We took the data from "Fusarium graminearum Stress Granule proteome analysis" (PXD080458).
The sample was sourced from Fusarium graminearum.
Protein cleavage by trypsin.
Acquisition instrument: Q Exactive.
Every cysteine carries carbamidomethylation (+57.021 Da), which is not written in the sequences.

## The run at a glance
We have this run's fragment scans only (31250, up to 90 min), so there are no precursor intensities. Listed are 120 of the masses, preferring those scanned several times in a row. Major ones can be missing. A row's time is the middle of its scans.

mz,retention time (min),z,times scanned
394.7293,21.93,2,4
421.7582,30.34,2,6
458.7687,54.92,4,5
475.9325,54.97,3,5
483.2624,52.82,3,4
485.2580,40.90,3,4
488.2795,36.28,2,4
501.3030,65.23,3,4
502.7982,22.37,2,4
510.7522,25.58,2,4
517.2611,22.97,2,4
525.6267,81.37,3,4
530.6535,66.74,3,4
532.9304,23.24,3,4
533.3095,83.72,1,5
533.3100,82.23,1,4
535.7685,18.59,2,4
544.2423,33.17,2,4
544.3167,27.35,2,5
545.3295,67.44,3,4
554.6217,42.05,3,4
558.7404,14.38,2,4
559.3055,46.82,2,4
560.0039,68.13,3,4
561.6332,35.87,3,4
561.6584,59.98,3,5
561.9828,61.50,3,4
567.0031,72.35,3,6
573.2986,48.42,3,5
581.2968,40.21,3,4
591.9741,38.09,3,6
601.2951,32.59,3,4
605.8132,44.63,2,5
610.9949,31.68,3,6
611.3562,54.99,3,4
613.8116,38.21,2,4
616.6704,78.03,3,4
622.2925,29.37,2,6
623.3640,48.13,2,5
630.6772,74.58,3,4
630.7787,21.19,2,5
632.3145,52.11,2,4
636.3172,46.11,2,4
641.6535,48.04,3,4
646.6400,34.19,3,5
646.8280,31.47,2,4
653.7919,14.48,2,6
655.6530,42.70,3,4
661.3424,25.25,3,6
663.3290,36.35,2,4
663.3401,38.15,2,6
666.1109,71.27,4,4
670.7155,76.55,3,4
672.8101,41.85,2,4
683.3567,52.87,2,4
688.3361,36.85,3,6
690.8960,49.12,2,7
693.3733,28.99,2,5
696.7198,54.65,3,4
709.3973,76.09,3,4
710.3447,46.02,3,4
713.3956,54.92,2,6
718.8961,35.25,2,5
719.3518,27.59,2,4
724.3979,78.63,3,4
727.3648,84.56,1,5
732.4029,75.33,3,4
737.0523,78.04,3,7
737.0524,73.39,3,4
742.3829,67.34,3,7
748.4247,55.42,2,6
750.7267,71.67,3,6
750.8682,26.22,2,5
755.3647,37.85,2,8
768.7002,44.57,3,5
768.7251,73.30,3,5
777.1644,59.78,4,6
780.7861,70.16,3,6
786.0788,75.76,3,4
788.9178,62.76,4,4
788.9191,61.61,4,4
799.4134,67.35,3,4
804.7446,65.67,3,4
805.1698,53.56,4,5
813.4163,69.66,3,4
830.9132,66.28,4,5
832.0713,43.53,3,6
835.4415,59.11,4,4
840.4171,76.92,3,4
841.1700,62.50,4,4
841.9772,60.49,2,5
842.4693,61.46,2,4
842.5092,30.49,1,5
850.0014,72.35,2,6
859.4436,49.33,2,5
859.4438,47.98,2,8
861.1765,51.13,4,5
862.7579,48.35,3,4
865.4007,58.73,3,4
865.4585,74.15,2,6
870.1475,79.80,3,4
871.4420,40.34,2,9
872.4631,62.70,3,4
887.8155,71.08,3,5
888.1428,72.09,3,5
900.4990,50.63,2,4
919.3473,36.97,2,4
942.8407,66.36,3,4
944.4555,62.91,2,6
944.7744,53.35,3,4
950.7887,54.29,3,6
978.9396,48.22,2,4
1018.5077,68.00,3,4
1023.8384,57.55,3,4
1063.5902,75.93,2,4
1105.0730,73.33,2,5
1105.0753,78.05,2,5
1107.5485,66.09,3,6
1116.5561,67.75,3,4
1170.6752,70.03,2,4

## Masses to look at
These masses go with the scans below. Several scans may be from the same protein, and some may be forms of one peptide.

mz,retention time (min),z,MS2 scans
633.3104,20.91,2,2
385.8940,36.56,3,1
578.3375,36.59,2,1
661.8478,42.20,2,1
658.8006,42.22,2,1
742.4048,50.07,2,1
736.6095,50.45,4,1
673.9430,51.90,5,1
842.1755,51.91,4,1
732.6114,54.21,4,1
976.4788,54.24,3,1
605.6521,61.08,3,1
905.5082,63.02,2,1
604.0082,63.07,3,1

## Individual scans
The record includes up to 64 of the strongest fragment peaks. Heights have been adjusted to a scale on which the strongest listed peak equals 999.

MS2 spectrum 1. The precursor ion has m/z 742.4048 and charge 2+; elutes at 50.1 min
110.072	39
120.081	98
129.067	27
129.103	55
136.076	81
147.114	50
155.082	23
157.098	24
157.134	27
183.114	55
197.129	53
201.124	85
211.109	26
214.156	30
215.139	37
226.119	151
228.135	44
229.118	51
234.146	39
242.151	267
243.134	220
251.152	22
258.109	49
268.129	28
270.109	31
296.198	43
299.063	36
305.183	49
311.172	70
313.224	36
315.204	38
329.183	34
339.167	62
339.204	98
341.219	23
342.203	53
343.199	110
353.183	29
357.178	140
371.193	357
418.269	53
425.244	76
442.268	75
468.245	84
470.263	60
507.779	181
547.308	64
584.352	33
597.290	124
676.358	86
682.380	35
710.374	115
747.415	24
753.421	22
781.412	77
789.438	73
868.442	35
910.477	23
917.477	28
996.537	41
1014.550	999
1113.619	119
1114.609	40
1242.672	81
Peptide matches:
- GAIEVPQIEELASK [almost certain]
Source protein: NAD-dependent epimerase/dehydratase domain-containing protein (FUG_LOCUS103947, A0A2H3FID5, Gibberella zeae)
Fragment ions: 1014.55 y_9, 371.19 b_4, 242.15 b_3, 243.13 internal IE, 507.78 y_9 2+, 226.12 internal PQ, 597.29 internal PQIEE, 1113.62 y_10, 710.37 internal PQIEEL, 343.20 a_4, 339.20 internal PQI, 676.36 y_6, 201.12 internal EV-CO, 468.25 internal PQIE, 1242.67 y_11, 442.27 a_5, 789.44 y_7, 547.31 y_5, 470.26 b_5, 129.10 y_1-H2O, 418.27 y_4, 197.13 internal VP, 342.20 internal IEV, 229.12 internal EV, 147.11 y_1, 305.18 y_3, 996.54 y_9-H2O, 234.15 y_2, 215.14 internal IE-CO, 214.16 a_3, 353.18 b_4-H2O, 129.07 b_2, 211.11 internal EV-H2O

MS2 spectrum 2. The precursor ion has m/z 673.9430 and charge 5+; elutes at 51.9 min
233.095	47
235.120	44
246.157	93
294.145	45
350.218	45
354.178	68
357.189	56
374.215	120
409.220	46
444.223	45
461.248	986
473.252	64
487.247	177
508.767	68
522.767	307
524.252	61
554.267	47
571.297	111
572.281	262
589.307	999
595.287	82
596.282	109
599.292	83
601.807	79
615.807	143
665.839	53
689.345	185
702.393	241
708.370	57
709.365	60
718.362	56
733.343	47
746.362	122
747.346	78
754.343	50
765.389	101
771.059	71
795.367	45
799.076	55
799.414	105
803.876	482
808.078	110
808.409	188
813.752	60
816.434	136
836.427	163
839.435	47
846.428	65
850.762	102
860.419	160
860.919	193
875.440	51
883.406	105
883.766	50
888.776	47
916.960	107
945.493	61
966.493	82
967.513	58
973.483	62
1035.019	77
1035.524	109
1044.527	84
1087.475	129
Peptide matches:
- ISAHDALQHAWFNDLLVHPQQQNLQSQAR [almost certain]
Source protein: Negative regulator of the PHO system (FUG_LOCUS541842, A0A2H3HR99, Gibberella zeae)
Fragment ions: 589.31 y_5, 461.25 y_4, 803.88 b_14 2+, 522.77 b_10 2+, 572.28 y_5-NH3, 702.39 y_6, 860.92 b_15 2+ M+1, 808.41 b_21 3+ M+1, 689.35 b_12 2+, 487.25 b_9 2+, 836.43 b_8, 860.42 b_15 2+, 615.81 b_11 2+, 816.43 y_7, 746.36 b_13 2+, 374.22 y_3, 571.30 y_5-H2O, 808.08 b_21 3+, 596.28 internal PQQQN, 1035.52 b_18 2+ M+1, 916.96 b_16 2+, 799.41 y_7-NH3, 850.76 b_22 3+, 765.39 b_20 3+, 246.16 y_2, 1044.53 b_10, 595.29 b_6, 966.49 b_17 2+, 1035.02 b_18 2+, 354.18 internal PQQ, 973.48 b_9, 945.49 a_9, 524.25 b_5, 709.37 internal PQQQNL, 708.37 b_7, 357.19 y_3-NH3, 888.78 b_23 3+, 409.22 b_4, 444.22 y_4-NH3, 350.22 internal LVH, 795.37 b_14-NH3 2+, 235.12 internal HP

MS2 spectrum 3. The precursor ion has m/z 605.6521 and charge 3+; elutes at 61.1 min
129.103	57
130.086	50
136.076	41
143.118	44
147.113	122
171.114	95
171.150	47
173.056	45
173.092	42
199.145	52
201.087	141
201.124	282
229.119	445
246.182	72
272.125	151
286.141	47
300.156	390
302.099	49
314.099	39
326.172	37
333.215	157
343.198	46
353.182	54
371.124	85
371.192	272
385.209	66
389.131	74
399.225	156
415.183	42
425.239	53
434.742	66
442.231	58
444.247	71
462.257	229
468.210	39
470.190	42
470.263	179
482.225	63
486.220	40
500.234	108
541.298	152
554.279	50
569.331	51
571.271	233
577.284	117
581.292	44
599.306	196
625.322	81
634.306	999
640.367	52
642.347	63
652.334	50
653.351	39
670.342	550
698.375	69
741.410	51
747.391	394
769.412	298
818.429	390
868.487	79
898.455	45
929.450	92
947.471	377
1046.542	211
Peptide matches:
- VEAVAEAVVEALGDESVK [almost certain]
Source protein: NAD-dependent epimerase/dehydratase domain-containing protein (FUG_LOCUS103947, A0A2H3FID5, Gibberella zeae)
Fragment ions: 634.31 y_6, 670.34 b_7, 229.12 b_2, 747.39 y_7, 300.16 b_3, 818.43 y_8, 947.47 y_9, 769.41 b_8, 201.12 a_2, 371.19 internal EAVA, 462.26 y_4, 1046.54 y_10, 599.31 b_6, 470.26 b_5, 333.22 y_3, 399.23 b_4, 272.13 internal AEA, 201.09 internal EA, 147.11 y_1, 577.28 y_5, 171.11 internal AV, 868.49 b_9, 389.13 internal GDES, 246.18 y_2, 444.25 y_4-H2O, 642.35 a_7, 129.10 y_1-H2O, 199.15 internal VV, 652.33 b_7-H2O, 130.09 y_1-NH3, 302.10 internal GDE, 286.14 internal LGD, 171.15 internal VV-CO, 173.06 internal GD, 581.29 b_6-H2O, 143.12 internal AV-CO, 415.18 internal LGDE, 173.09 internal EA-CO

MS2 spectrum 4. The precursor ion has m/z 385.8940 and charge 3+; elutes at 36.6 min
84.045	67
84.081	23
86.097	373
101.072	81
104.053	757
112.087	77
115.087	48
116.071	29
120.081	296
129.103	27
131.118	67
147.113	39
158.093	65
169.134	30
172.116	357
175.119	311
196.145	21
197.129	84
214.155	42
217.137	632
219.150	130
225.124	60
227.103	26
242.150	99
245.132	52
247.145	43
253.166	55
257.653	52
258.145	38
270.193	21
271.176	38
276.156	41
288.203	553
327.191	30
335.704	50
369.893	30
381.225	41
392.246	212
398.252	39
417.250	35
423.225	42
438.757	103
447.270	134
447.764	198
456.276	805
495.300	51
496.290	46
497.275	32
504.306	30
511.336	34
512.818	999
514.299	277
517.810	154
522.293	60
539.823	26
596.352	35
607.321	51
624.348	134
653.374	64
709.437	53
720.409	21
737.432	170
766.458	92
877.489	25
Peptide matches:
- MLQLRPELR [almost certain]
Source protein: Negative regulator of the PHO system (FUG_LOCUS541842, A0A2H3HR99, Gibberella zeae)
Fragment ions: 512.82 y_8 2+, 456.28 y_7 2+, 104.05 immonium M, 217.14 a_2, 288.20 y_2, 86.10 immonium L/I, 175.12 y_1, 514.30 y_4, 392.25 y_6 2+, 447.76 y_7-NH3 2+, 447.27 y_7-H2O 2+, 242.15 internal LQ, 766.46 y_6-NH3, 101.07 immonium Q, 112.09 immonium R-NH3, 84.05 immonium E-H2O, 158.09 y_1-NH3, 653.37 y_5-NH3, 257.65 y_4 2+, 245.13 b_2, 335.70 y_5 2+, 496.29 y_4-H2O, 214.16 internal LQ-CO, 398.25 internal QLR, 271.18 y_2-NH3, 417.25 y_3, 511.34 internal LQLR, 497.28 y_4-NH3, 327.19 y_5-NH3 2+, 504.31 y_8-NH3 2+, 227.10 internal PE, 270.19 y_2-H2O

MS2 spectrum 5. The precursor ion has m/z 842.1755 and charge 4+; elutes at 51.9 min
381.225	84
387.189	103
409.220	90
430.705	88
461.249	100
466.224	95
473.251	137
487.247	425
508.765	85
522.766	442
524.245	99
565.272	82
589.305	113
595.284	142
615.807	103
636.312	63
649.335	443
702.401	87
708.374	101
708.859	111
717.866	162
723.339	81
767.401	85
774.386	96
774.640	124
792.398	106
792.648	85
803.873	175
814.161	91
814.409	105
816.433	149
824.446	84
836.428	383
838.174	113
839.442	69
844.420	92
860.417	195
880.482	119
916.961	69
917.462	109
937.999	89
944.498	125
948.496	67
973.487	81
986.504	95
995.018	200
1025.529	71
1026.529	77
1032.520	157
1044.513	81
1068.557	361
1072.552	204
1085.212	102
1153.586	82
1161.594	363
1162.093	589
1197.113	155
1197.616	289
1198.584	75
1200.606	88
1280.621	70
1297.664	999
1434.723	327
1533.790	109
The same neutral mass as scan 2, in a different charge state and at about the same time. Recurring here: scan 2's b_10 2+, b_11 2+, b_14 2+, b_15 2+, b_16 2+, y_4, y_5 and y_7.
Peptide matches:
- ISAHDALQHAWFNDLLVHPQQQNLQSQAR [almost certain]
Source protein: Negative regulator of the PHO system (FUG_LOCUS541842, A0A2H3HR99, Gibberella zeae)
Fragment ions: 1297.66 y_11, 1162.09 y_19 2+ M+1, 649.34 y_11 2+, 522.77 b_10 2+, 487.25 b_9 2+, 836.43 b_8, 1161.59 y_19 2+, 1068.56 y_18 2+, 1434.72 y_12, 1197.62 y_20 2+ M+1, 1072.55 y_9, 995.02 y_17 2+, 860.42 b_15 2+, 803.87 b_14 2+, 717.87 y_12 2+, 1197.11 y_20 2+, 816.43 y_7, 595.28 b_6, 944.50 y_8, 774.64 y_26 4+ M+1, 880.48 y_15 2+, 589.31 y_5, 708.86 y_12-H2O 2+, 1533.79 y_13, 917.46 b_16 2+ M+1, 615.81 b_11 2+, 708.37 b_7, 461.25 y_4, 524.25 b_5, 774.39 y_26 4+, 986.50 y_25 3+, 409.22 b_4, 938.00 y_16 2+, 1200.61 y_10, 767.40 y_13 2+, 381.23 a_4, 973.49 b_9, 916.96 b_16 2+

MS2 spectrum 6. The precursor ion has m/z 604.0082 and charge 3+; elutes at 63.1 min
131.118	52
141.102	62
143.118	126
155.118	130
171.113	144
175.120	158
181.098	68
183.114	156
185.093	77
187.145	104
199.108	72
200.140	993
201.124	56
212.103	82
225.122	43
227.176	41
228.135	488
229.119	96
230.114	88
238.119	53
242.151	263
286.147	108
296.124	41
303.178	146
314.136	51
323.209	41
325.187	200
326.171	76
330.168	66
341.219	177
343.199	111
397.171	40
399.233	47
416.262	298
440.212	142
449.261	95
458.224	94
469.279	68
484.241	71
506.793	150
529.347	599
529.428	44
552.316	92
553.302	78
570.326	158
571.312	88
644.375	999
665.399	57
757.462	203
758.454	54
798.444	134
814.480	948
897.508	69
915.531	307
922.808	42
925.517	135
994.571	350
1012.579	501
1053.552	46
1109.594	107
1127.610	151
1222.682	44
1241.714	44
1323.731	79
Peptide matches:
- NILQTIDPTGIDLLQR [almost certain]
Source protein: Negative regulator of the PHO system (FUG_LOCUS541842, A0A2H3HR99, Gibberella zeae)
Fragment ions: 644.38 y_5, 200.14 a_2, 814.48 y_7, 529.35 y_4, 1012.58 y_9, 228.14 b_2, 994.57 y_9-H2O, 915.53 y_8, 416.26 y_3, 242.15 internal LQ, 757.46 y_6, 325.19 internal LQT-H2O, 341.22 b_3, 175.12 y_1, 570.33 b_5, 1127.61 y_10, 506.79 y_9 2+, 303.18 y_2, 171.11 internal GI, 798.44 b_7, 143.12 internal GI-CO, 343.20 internal LQT, 1109.59 y_10-H2O, 229.12 internal ID, 449.26 y_8-H2O 2+, 458.22 internal QTID, 552.32 b_5-H2O, 230.11 internal QT, 212.10 internal QT-H2O, 1323.73 y_12-H2O, 553.30 b_5-NH3, 326.17 internal IDP, 199.11 internal PT, 484.24 internal PTGID, 897.51 y_8-H2O, 469.28 b_4, 181.10 internal PT-H2O, 330.17 internal TID, 665.40 b_6-H2O, 201.12 internal ID-CO, 314.14 internal DPT, 399.23 y_3-NH3, 1053.55 b_10, 1222.68 y_11-H2O, 296.12 internal DPT-H2O, 227.18 internal IL, 323.21 b_3-H2O

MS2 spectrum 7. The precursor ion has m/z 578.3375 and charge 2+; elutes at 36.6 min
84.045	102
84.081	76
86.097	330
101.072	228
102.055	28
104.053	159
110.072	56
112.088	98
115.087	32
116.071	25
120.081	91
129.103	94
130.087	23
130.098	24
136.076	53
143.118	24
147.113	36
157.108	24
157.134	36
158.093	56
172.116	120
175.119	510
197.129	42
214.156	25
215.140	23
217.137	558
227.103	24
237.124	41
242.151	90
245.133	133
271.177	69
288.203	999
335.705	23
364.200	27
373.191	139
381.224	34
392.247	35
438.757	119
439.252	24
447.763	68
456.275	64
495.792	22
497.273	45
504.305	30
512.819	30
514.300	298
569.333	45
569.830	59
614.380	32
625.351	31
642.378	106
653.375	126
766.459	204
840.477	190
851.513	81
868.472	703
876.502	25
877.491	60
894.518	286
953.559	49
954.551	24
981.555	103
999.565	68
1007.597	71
Same neutral mass as scan 4, at another charge and at about the same time. Shared peaks include that scan's b_2, y_1, y_2, y_4, y_5 2+, y_6 2+, y_7 2+ and y_8 2+.
Peptide matches:
- MLQLRPELR [almost certain]
Source protein: Negative regulator of the PHO system (FUG_LOCUS541842, A0A2H3HR99, Gibberella zeae)
Fragment ions: 288.20 y_2, 868.47 b_7, 217.14 a_2, 175.12 y_1, 86.10 immonium L/I, 514.30 y_4, 894.52 y_7-NH3, 101.07 immonium Q, 766.46 y_6-NH3, 840.48 a_7, 104.05 immonium M, 373.19 b_3, 245.13 b_2, 653.38 y_5-NH3, 642.38 b_5, 981.56 b_8, 84.05 immonium E-H2O, 112.09 immonium R-NH3, 242.15 internal LQ, 1007.60 y_8-NH3, 271.18 y_2-NH3, 447.76 y_7-NH3 2+, 456.28 y_7 2+, 569.83 p-NH3 2+, 158.09 y_1-NH3, 953.56 a_8, 569.33 p-H2O 2+, 497.27 y_4-NH3, 392.25 y_6 2+, 614.38 a_5, 625.35 b_5-NH3, 504.31 y_8-NH3 2+, 512.82 y_8 2+, 102.06 immonium E, 214.16 internal LQ-CO, 157.11 y_1-H2O, 227.10 internal PE, 335.71 y_5 2+

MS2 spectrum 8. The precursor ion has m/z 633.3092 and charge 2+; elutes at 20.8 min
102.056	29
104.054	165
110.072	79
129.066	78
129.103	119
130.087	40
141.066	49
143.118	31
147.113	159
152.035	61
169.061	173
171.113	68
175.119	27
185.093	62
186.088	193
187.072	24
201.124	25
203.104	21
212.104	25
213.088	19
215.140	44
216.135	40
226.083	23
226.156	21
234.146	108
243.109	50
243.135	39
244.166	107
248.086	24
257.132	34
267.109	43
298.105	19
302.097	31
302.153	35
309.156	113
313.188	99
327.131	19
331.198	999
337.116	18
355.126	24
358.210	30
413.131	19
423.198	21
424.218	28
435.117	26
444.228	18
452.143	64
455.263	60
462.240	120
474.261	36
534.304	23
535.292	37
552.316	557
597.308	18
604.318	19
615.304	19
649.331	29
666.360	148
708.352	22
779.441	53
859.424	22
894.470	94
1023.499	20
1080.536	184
Peptide matches:
- GQGEDINPPNPK [almost certain]
Source protein: NAD-dependent epimerase/dehydratase domain-containing protein (FUG_LOCUS103947, A0A2H3FID5, Gibberella zeae)
Fragment ions: 552.32 y_5, 186.09 b_2, 1080.54 y_10, 169.06 b_2-NH3, 147.11 y_1, 666.36 y_6, 129.10 y_1-H2O, 309.16 internal NPP, 244.17 y_2, 894.47 y_8, 455.26 y_4, 779.44 y_7, 243.11 b_3, 130.09 y_1-NH3, 535.29 y_5-NH3, 302.10 internal GED, 358.21 y_3, 102.06 immonium E, 649.33 y_6-NH3, 355.13 b_4-NH3, 226.08 b_3-NH3, 423.20 internal NPPN, 226.16 y_2-H2O

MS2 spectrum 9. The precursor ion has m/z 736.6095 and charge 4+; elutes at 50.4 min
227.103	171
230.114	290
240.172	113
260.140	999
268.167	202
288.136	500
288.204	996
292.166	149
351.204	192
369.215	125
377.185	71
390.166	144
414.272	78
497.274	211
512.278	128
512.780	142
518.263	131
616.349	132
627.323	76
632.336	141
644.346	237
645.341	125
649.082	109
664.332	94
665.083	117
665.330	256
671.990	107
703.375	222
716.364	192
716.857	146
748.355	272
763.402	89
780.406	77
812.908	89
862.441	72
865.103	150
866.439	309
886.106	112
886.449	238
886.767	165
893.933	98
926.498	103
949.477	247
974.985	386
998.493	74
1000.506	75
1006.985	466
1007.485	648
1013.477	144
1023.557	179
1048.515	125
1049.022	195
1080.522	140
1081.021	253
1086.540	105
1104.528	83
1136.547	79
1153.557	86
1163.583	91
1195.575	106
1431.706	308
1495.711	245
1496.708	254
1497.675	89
Peptide matches:
- TWPGITQFPEYKPTFHM(ox)YATQDLR [highly likely]
Source protein: Negative regulator of the PHO system (FUG_LOCUS541842, A0A2H3HR99, Gibberella zeae)
Fragment ions: 260.14 a_2, 288.20 y_2, 1007.49 y_16 2+ M+1, 288.14 b_2, 1006.99 y_16 2+, 974.99 y_16-CH4SO 2+, 866.44 y_7, 1431.71 b_12-NH3, 230.11 internal TQ, 748.36 y_12 2+, 1496.71 y_12 M+1, 1081.02 y_17 2+ M+1, 949.48 y_8-CH4SO, 1495.71 y_12, 644.35 internal PGITQF, 703.38 y_6, 497.27 internal PGITQ, 268.17 internal PGI, 1049.02 y_17-CH4SO 2+ M+1, 716.36 internal PEYKPT, 227.10 internal PE, 292.17 internal YK, 390.17 internal PEY, 1013.48 y_8, 632.34 y_5, 1080.52 y_17 2+, 518.26 internal PEYK, 1048.52 y_17-CH4SO 2+, 369.22 internal PGIT, 886.11 y_22 3+, 1086.54 y_9-CH4SO, 893.93 y_14 2+, 377.19 internal TQF

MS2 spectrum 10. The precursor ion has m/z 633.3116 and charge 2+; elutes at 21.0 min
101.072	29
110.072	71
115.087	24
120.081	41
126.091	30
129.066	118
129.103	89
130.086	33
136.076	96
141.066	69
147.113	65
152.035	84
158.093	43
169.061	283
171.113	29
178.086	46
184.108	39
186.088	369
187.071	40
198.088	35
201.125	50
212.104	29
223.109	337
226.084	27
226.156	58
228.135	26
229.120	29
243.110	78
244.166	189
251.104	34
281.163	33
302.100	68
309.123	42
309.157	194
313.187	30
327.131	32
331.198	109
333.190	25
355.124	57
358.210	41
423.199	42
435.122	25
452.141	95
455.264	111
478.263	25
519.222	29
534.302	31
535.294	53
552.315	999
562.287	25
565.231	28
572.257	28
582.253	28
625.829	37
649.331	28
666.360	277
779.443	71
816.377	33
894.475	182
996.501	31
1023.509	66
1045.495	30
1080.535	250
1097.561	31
Same precursor as scan 8 and at about the same time. Recurring here: scan 8's y_2, y_3, y_4, y_5, y_6, y_7, y_8 and y_10.
Peptide matches:
- GQGEDINPPNPK [almost certain]
Source protein: NAD-dependent epimerase/dehydratase domain-containing protein (FUG_LOCUS103947, A0A2H3FID5, Gibberella zeae)
Fragment ions: 552.32 y_5, 186.09 b_2, 169.06 b_2-NH3, 666.36 y_6, 1080.54 y_10, 309.16 internal NPP, 244.17 y_2, 894.48 y_8, 455.26 y_4, 129.10 y_1-H2O, 243.11 b_3, 779.44 y_7, 302.10 internal GED, 1023.51 y_9, 147.11 y_1, 226.16 y_2-H2O, 355.12 b_4-NH3, 535.29 y_5-NH3, 201.13 internal DI-CO, 158.09 a_2, 423.20 internal NPPN, 358.21 y_3, 187.07 internal GE, 184.11 internal NP-CO, 130.09 y_1-NH3, 212.10 internal NP, 101.07 immonium Q, 229.12 internal DI, 582.25 b_6-H2O, 649.33 y_6-NH3, 226.08 b_3-NH3, 228.14 internal IN

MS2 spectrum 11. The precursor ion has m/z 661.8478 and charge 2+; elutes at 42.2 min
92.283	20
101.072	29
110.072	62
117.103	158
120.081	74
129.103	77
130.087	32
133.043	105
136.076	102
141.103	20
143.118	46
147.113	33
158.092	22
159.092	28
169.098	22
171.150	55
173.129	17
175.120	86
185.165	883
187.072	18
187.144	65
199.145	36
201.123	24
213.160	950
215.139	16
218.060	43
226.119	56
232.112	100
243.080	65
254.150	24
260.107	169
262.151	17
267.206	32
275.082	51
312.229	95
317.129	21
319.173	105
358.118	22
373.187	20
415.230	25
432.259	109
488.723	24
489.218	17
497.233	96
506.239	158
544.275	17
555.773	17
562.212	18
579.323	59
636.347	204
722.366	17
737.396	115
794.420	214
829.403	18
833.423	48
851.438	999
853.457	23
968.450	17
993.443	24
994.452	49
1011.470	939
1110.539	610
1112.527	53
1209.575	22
Peptide matches:
- LVVCGGTGFLGSR [almost certain]
Source protein: NAD-dependent epimerase/dehydratase domain-containing protein (FUG_LOCUS103947, A0A2H3FID5, Gibberella zeae)
Fragment ions: 851.44 y_9, 213.16 b_2, 1011.47 y_10, 185.17 a_2, 1110.54 y_11, 794.42 y_8, 636.35 y_6, 260.11 internal VC, 506.24 y_10 2+, 737.40 y_7, 432.26 y_4, 319.17 y_3, 133.04 immonium C(cam), 232.11 internal VC-CO, 497.23 y_10-H2O 2+, 312.23 b_3, 175.12 y_1, 120.08 immonium F, 579.32 y_5, 171.15 internal VV-CO, 275.08 internal CGG, 994.45 y_10-NH3, 833.42 y_9-H2O, 218.06 internal CG, 199.15 internal VV, 415.23 y_4-NH3, 158.09 y_1-NH3, 317.13 internal VCG, 555.77 y_11 2+, 262.15 y_2

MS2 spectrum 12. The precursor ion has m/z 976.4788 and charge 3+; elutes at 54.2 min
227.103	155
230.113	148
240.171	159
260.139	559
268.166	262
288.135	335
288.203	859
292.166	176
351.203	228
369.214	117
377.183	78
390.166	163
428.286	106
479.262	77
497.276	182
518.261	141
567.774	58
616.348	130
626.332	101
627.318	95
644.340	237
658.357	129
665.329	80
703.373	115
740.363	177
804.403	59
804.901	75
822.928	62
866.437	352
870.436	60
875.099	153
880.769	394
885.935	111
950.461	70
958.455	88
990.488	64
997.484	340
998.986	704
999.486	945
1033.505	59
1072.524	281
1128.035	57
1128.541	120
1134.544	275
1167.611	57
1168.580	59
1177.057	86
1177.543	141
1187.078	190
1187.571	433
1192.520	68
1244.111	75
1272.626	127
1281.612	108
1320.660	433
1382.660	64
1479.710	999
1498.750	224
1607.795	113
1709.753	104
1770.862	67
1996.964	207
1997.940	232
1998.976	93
Compared with scan 9, this peptide measures about 15.99 Da lighter. Recurring here: scan 9's b_2, y_2, y_6 and y_7. Shifted by that mass, divided by the ion's charge: scan 9's y_8 to 997.48, y_12 to 1479.71, y_12 2+ to 740.36, y_14 2+ to 885.94, y_16 2+ to 998.99.
Peptide matches:
- TWPGITQFPEYKPTFHMYATQDLR [almost certain]
Source protein: Negative regulator of the PHO system (FUG_LOCUS541842, A0A2H3HR99, Gibberella zeae)
Fragment ions: 1479.71 y_12, 999.49 y_16 2+ M+1, 288.20 y_2, 998.99 y_16 2+, 260.14 a_2, 1320.66 y_22 2+, 1187.57 y_19 2+ M+1, 880.77 y_22 3+, 866.44 y_7, 997.48 y_8, 288.14 b_2, 1072.52 y_17 2+, 1134.54 y_9, 268.17 internal PGI, 644.34 internal PGITQF, 1996.96 y_16, 1187.08 y_19 2+, 497.28 internal PGITQ, 740.36 y_12 2+, 292.17 internal YK, 390.17 internal PEY, 227.10 internal PE, 230.11 internal TQ, 518.26 internal PEYK, 1128.54 y_18-NH3 2+ M+1, 369.21 internal PGIT, 703.37 y_6, 1607.80 y_13, 885.94 y_14 2+, 1281.61 y_10, 377.18 internal TQF, 804.90 y_13 2+ M+1, 950.46 y_15 2+, 1770.86 y_14, 1382.66 y_11, 990.49 y_16-NH3 2+, 804.40 y_13 2+, 567.77 y_9 2+, 1128.04 y_18-NH3 2+

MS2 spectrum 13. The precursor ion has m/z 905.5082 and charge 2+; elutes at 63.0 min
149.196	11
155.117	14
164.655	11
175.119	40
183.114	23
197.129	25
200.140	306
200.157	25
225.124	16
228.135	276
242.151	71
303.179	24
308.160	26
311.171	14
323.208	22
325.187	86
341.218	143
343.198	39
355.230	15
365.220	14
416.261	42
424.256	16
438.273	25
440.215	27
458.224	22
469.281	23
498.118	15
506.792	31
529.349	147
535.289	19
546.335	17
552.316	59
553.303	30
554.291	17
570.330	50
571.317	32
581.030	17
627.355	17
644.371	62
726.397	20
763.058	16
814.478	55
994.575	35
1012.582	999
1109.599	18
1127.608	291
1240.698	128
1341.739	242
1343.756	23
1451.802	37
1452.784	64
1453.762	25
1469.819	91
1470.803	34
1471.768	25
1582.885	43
The same neutral mass as scan 6, in a different charge state and at about the same time. Shared peaks include that scan's y_2, y_3, y_4, y_5, y_7, y_9, y_9 2+ and y_10.
Peptide matches:
- NILQTIDPTGIDLLQR [almost certain]
Source protein: Negative regulator of the PHO system (FUG_LOCUS541842, A0A2H3HR99, Gibberella zeae)
Fragment ions: 1012.58 y_9, 200.14 a_2, 1127.61 y_10, 228.14 b_2, 1341.74 y_12, 529.35 y_4, 341.22 b_3, 1240.70 y_11, 1469.82 y_13, 325.19 internal LQT-H2O, 242.15 internal LQ, 1452.78 y_13-NH3, 644.37 y_5, 552.32 b_5-H2O, 814.48 y_7, 570.33 b_5, 1582.89 y_14, 416.26 y_3, 175.12 y_1, 343.20 internal LQT, 1451.80 y_13-H2O, 994.58 y_9-H2O, 506.79 y_9 2+, 553.30 b_5-NH3, 303.18 y_2, 469.28 b_4, 323.21 b_3-H2O, 458.22 internal QTID, 726.40 y_13-H2O 2+, 1109.60 y_10-H2O, 627.36 y_5-NH3

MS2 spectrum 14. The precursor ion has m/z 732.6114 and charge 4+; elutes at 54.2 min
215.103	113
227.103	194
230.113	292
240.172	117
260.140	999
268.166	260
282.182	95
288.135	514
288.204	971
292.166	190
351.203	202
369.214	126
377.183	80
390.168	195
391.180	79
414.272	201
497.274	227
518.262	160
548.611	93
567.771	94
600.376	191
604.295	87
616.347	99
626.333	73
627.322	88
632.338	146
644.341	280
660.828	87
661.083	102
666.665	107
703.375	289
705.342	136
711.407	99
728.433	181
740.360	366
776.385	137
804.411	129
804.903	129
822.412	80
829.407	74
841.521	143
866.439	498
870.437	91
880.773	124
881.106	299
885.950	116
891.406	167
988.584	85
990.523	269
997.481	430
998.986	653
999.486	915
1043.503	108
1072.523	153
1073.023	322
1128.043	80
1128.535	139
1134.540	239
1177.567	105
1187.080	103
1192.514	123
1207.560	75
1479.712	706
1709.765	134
Same neutral mass as scan 12, in a different charge state and at about the same time. Shared peaks include that scan's y_9 2+, y_12, y_12 2+, y_13 2+, y_16 2+, y_17 2+, y_19 2+ and y_22 3+.
Peptide matches:
- TWPGITQFPEYKPTFHMYATQDLR [almost certain]
Source protein: Negative regulator of the PHO system (FUG_LOCUS541842, A0A2H3HR99, Gibberella zeae)
Fragment ions: 260.14 a_2, 288.20 y_2, 999.49 y_16 2+ M+1, 1479.71 y_12, 998.99 y_16 2+, 288.14 b_2, 866.44 y_7, 997.48 y_8, 740.36 y_12 2+, 1073.02 y_17 2+ M+1, 881.11 y_22 3+ M+1, 230.11 internal TQ, 703.38 y_6, 644.34 internal PGITQF, 268.17 internal PGI, 1134.54 y_9, 497.27 internal PGITQ, 390.17 internal PEY, 227.10 internal PE, 292.17 internal YK, 518.26 internal PEYK, 1072.52 y_17 2+, 632.34 y_5, 804.41 y_13 2+, 369.21 internal PGIT, 880.77 y_22 3+, 1187.08 y_19 2+, 661.08 y_22 4+ M+1, 567.77 y_9 2+, 660.83 y_22 4+, 377.18 internal TQF, 1128.04 y_18-NH3 2+, 829.41 y_20 3+
Probable second peptide in the scan: DVSEQQIKDYFIQSVGPIK/3 at m/z 732.05, with 215.10 b_2, 414.27 y_4, 600.38 y_6, 728.43 y_7, 841.52 y_8, 988.58 y_9, 1043.50 b_9

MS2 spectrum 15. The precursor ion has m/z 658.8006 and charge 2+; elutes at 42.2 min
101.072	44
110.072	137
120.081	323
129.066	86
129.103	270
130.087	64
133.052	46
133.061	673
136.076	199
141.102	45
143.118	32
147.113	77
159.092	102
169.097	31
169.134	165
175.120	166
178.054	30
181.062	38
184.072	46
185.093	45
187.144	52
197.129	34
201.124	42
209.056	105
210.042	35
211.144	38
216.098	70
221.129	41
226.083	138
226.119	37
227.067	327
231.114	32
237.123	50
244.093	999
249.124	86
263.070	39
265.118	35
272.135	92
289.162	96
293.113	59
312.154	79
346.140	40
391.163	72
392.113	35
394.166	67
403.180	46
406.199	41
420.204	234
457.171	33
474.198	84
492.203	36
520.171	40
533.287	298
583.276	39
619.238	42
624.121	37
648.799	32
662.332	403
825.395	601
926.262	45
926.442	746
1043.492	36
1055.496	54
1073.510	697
Peptide matches:
- DQFTYEIMNR [almost certain]
Source protein: NAD-dependent epimerase/dehydratase domain-containing protein (FUG_LOCUS103947, A0A2H3FID5, Gibberella zeae)
Fragment ions: 244.09 b_2, 926.44 y_7, 1073.51 y_8, 825.40 y_6, 662.33 y_5, 227.07 b_2-NH3, 120.08 immonium F, 533.29 y_4, 420.20 y_3, 136.08 immonium Y, 175.12 y_1, 226.08 b_2-H2O, 289.16 y_2, 272.14 y_2-NH3, 249.12 internal FT, 474.20 b_4-H2O, 391.16 b_3, 216.10 a_2, 293.11 internal YE, 1055.50 y_8-H2O, 237.12 internal TY-CO, 403.18 y_3-NH3, 101.07 immonium Q, 221.13 internal FT-CO, 406.20 internal YEI, 265.12 internal TY, 231.11 internal FT-H2O

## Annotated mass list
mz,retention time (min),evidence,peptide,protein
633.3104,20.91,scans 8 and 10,GQGEDINPPNPK,NAD-dependent epimerase/dehydratase domain-containing protein (A0A2H3FID5)
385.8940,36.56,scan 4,MLQLRPELR,Negative regulator of the PHO system (A0A2H3HR99)
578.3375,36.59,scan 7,MLQLRPELR,Negative regulator of the PHO system (A0A2H3HR99)
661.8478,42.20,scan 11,LVVCGGTGFLGSR,NAD-dependent epimerase/dehydratase domain-containing protein (A0A2H3FID5)
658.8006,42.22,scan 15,DQFTYEIMNR,NAD-dependent epimerase/dehydratase domain-containing protein (A0A2H3FID5)
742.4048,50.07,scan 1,GAIEVPQIEELASK,NAD-dependent epimerase/dehydratase domain-containing protein (A0A2H3FID5)
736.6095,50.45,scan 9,TWPGITQFPEYKPTFHM(ox)YATQDLR,Negative regulator of the PHO system (A0A2H3HR99)
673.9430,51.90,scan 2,ISAHDALQHAWFNDLLVHPQQQNLQSQAR,Negative regulator of the PHO system (A0A2H3HR99)
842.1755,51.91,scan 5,ISAHDALQHAWFNDLLVHPQQQNLQSQAR,Negative regulator of the PHO system (A0A2H3HR99)
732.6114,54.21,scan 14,TWPGITQFPEYKPTFHMYATQDLR,Negative regulator of the PHO system (A0A2H3HR99)
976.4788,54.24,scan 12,TWPGITQFPEYKPTFHMYATQDLR,Negative regulator of the PHO system (A0A2H3HR99)
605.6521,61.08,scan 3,VEAVAEAVVEALGDESVK,NAD-dependent epimerase/dehydratase domain-containing protein (A0A2H3FID5)
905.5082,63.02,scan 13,NILQTIDPTGIDLLQR,Negative regulator of the PHO system (A0A2H3HR99)
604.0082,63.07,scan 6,NILQTIDPTGIDLLQR,Negative regulator of the PHO system (A0A2H3HR99)

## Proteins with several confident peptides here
- Scans 1, 3, 8, 10, 11 and 15: 5 peptides of NAD-dependent epimerase/dehydratase domain-containing protein (FUG_LOCUS103947, A0A2H3FID5, Gibberella zeae). These scans cover residues 7-19, 125-146 and 251-282 of its 289 residues.
- Scans 2, 4, 5, 6, 7, 9, 12, 13 and 14: 4 peptides of Negative regulator of the PHO system (FUG_LOCUS541842, A0A2H3HR99, Gibberella zeae). These scans cover residues 232-309 of its 323 residues.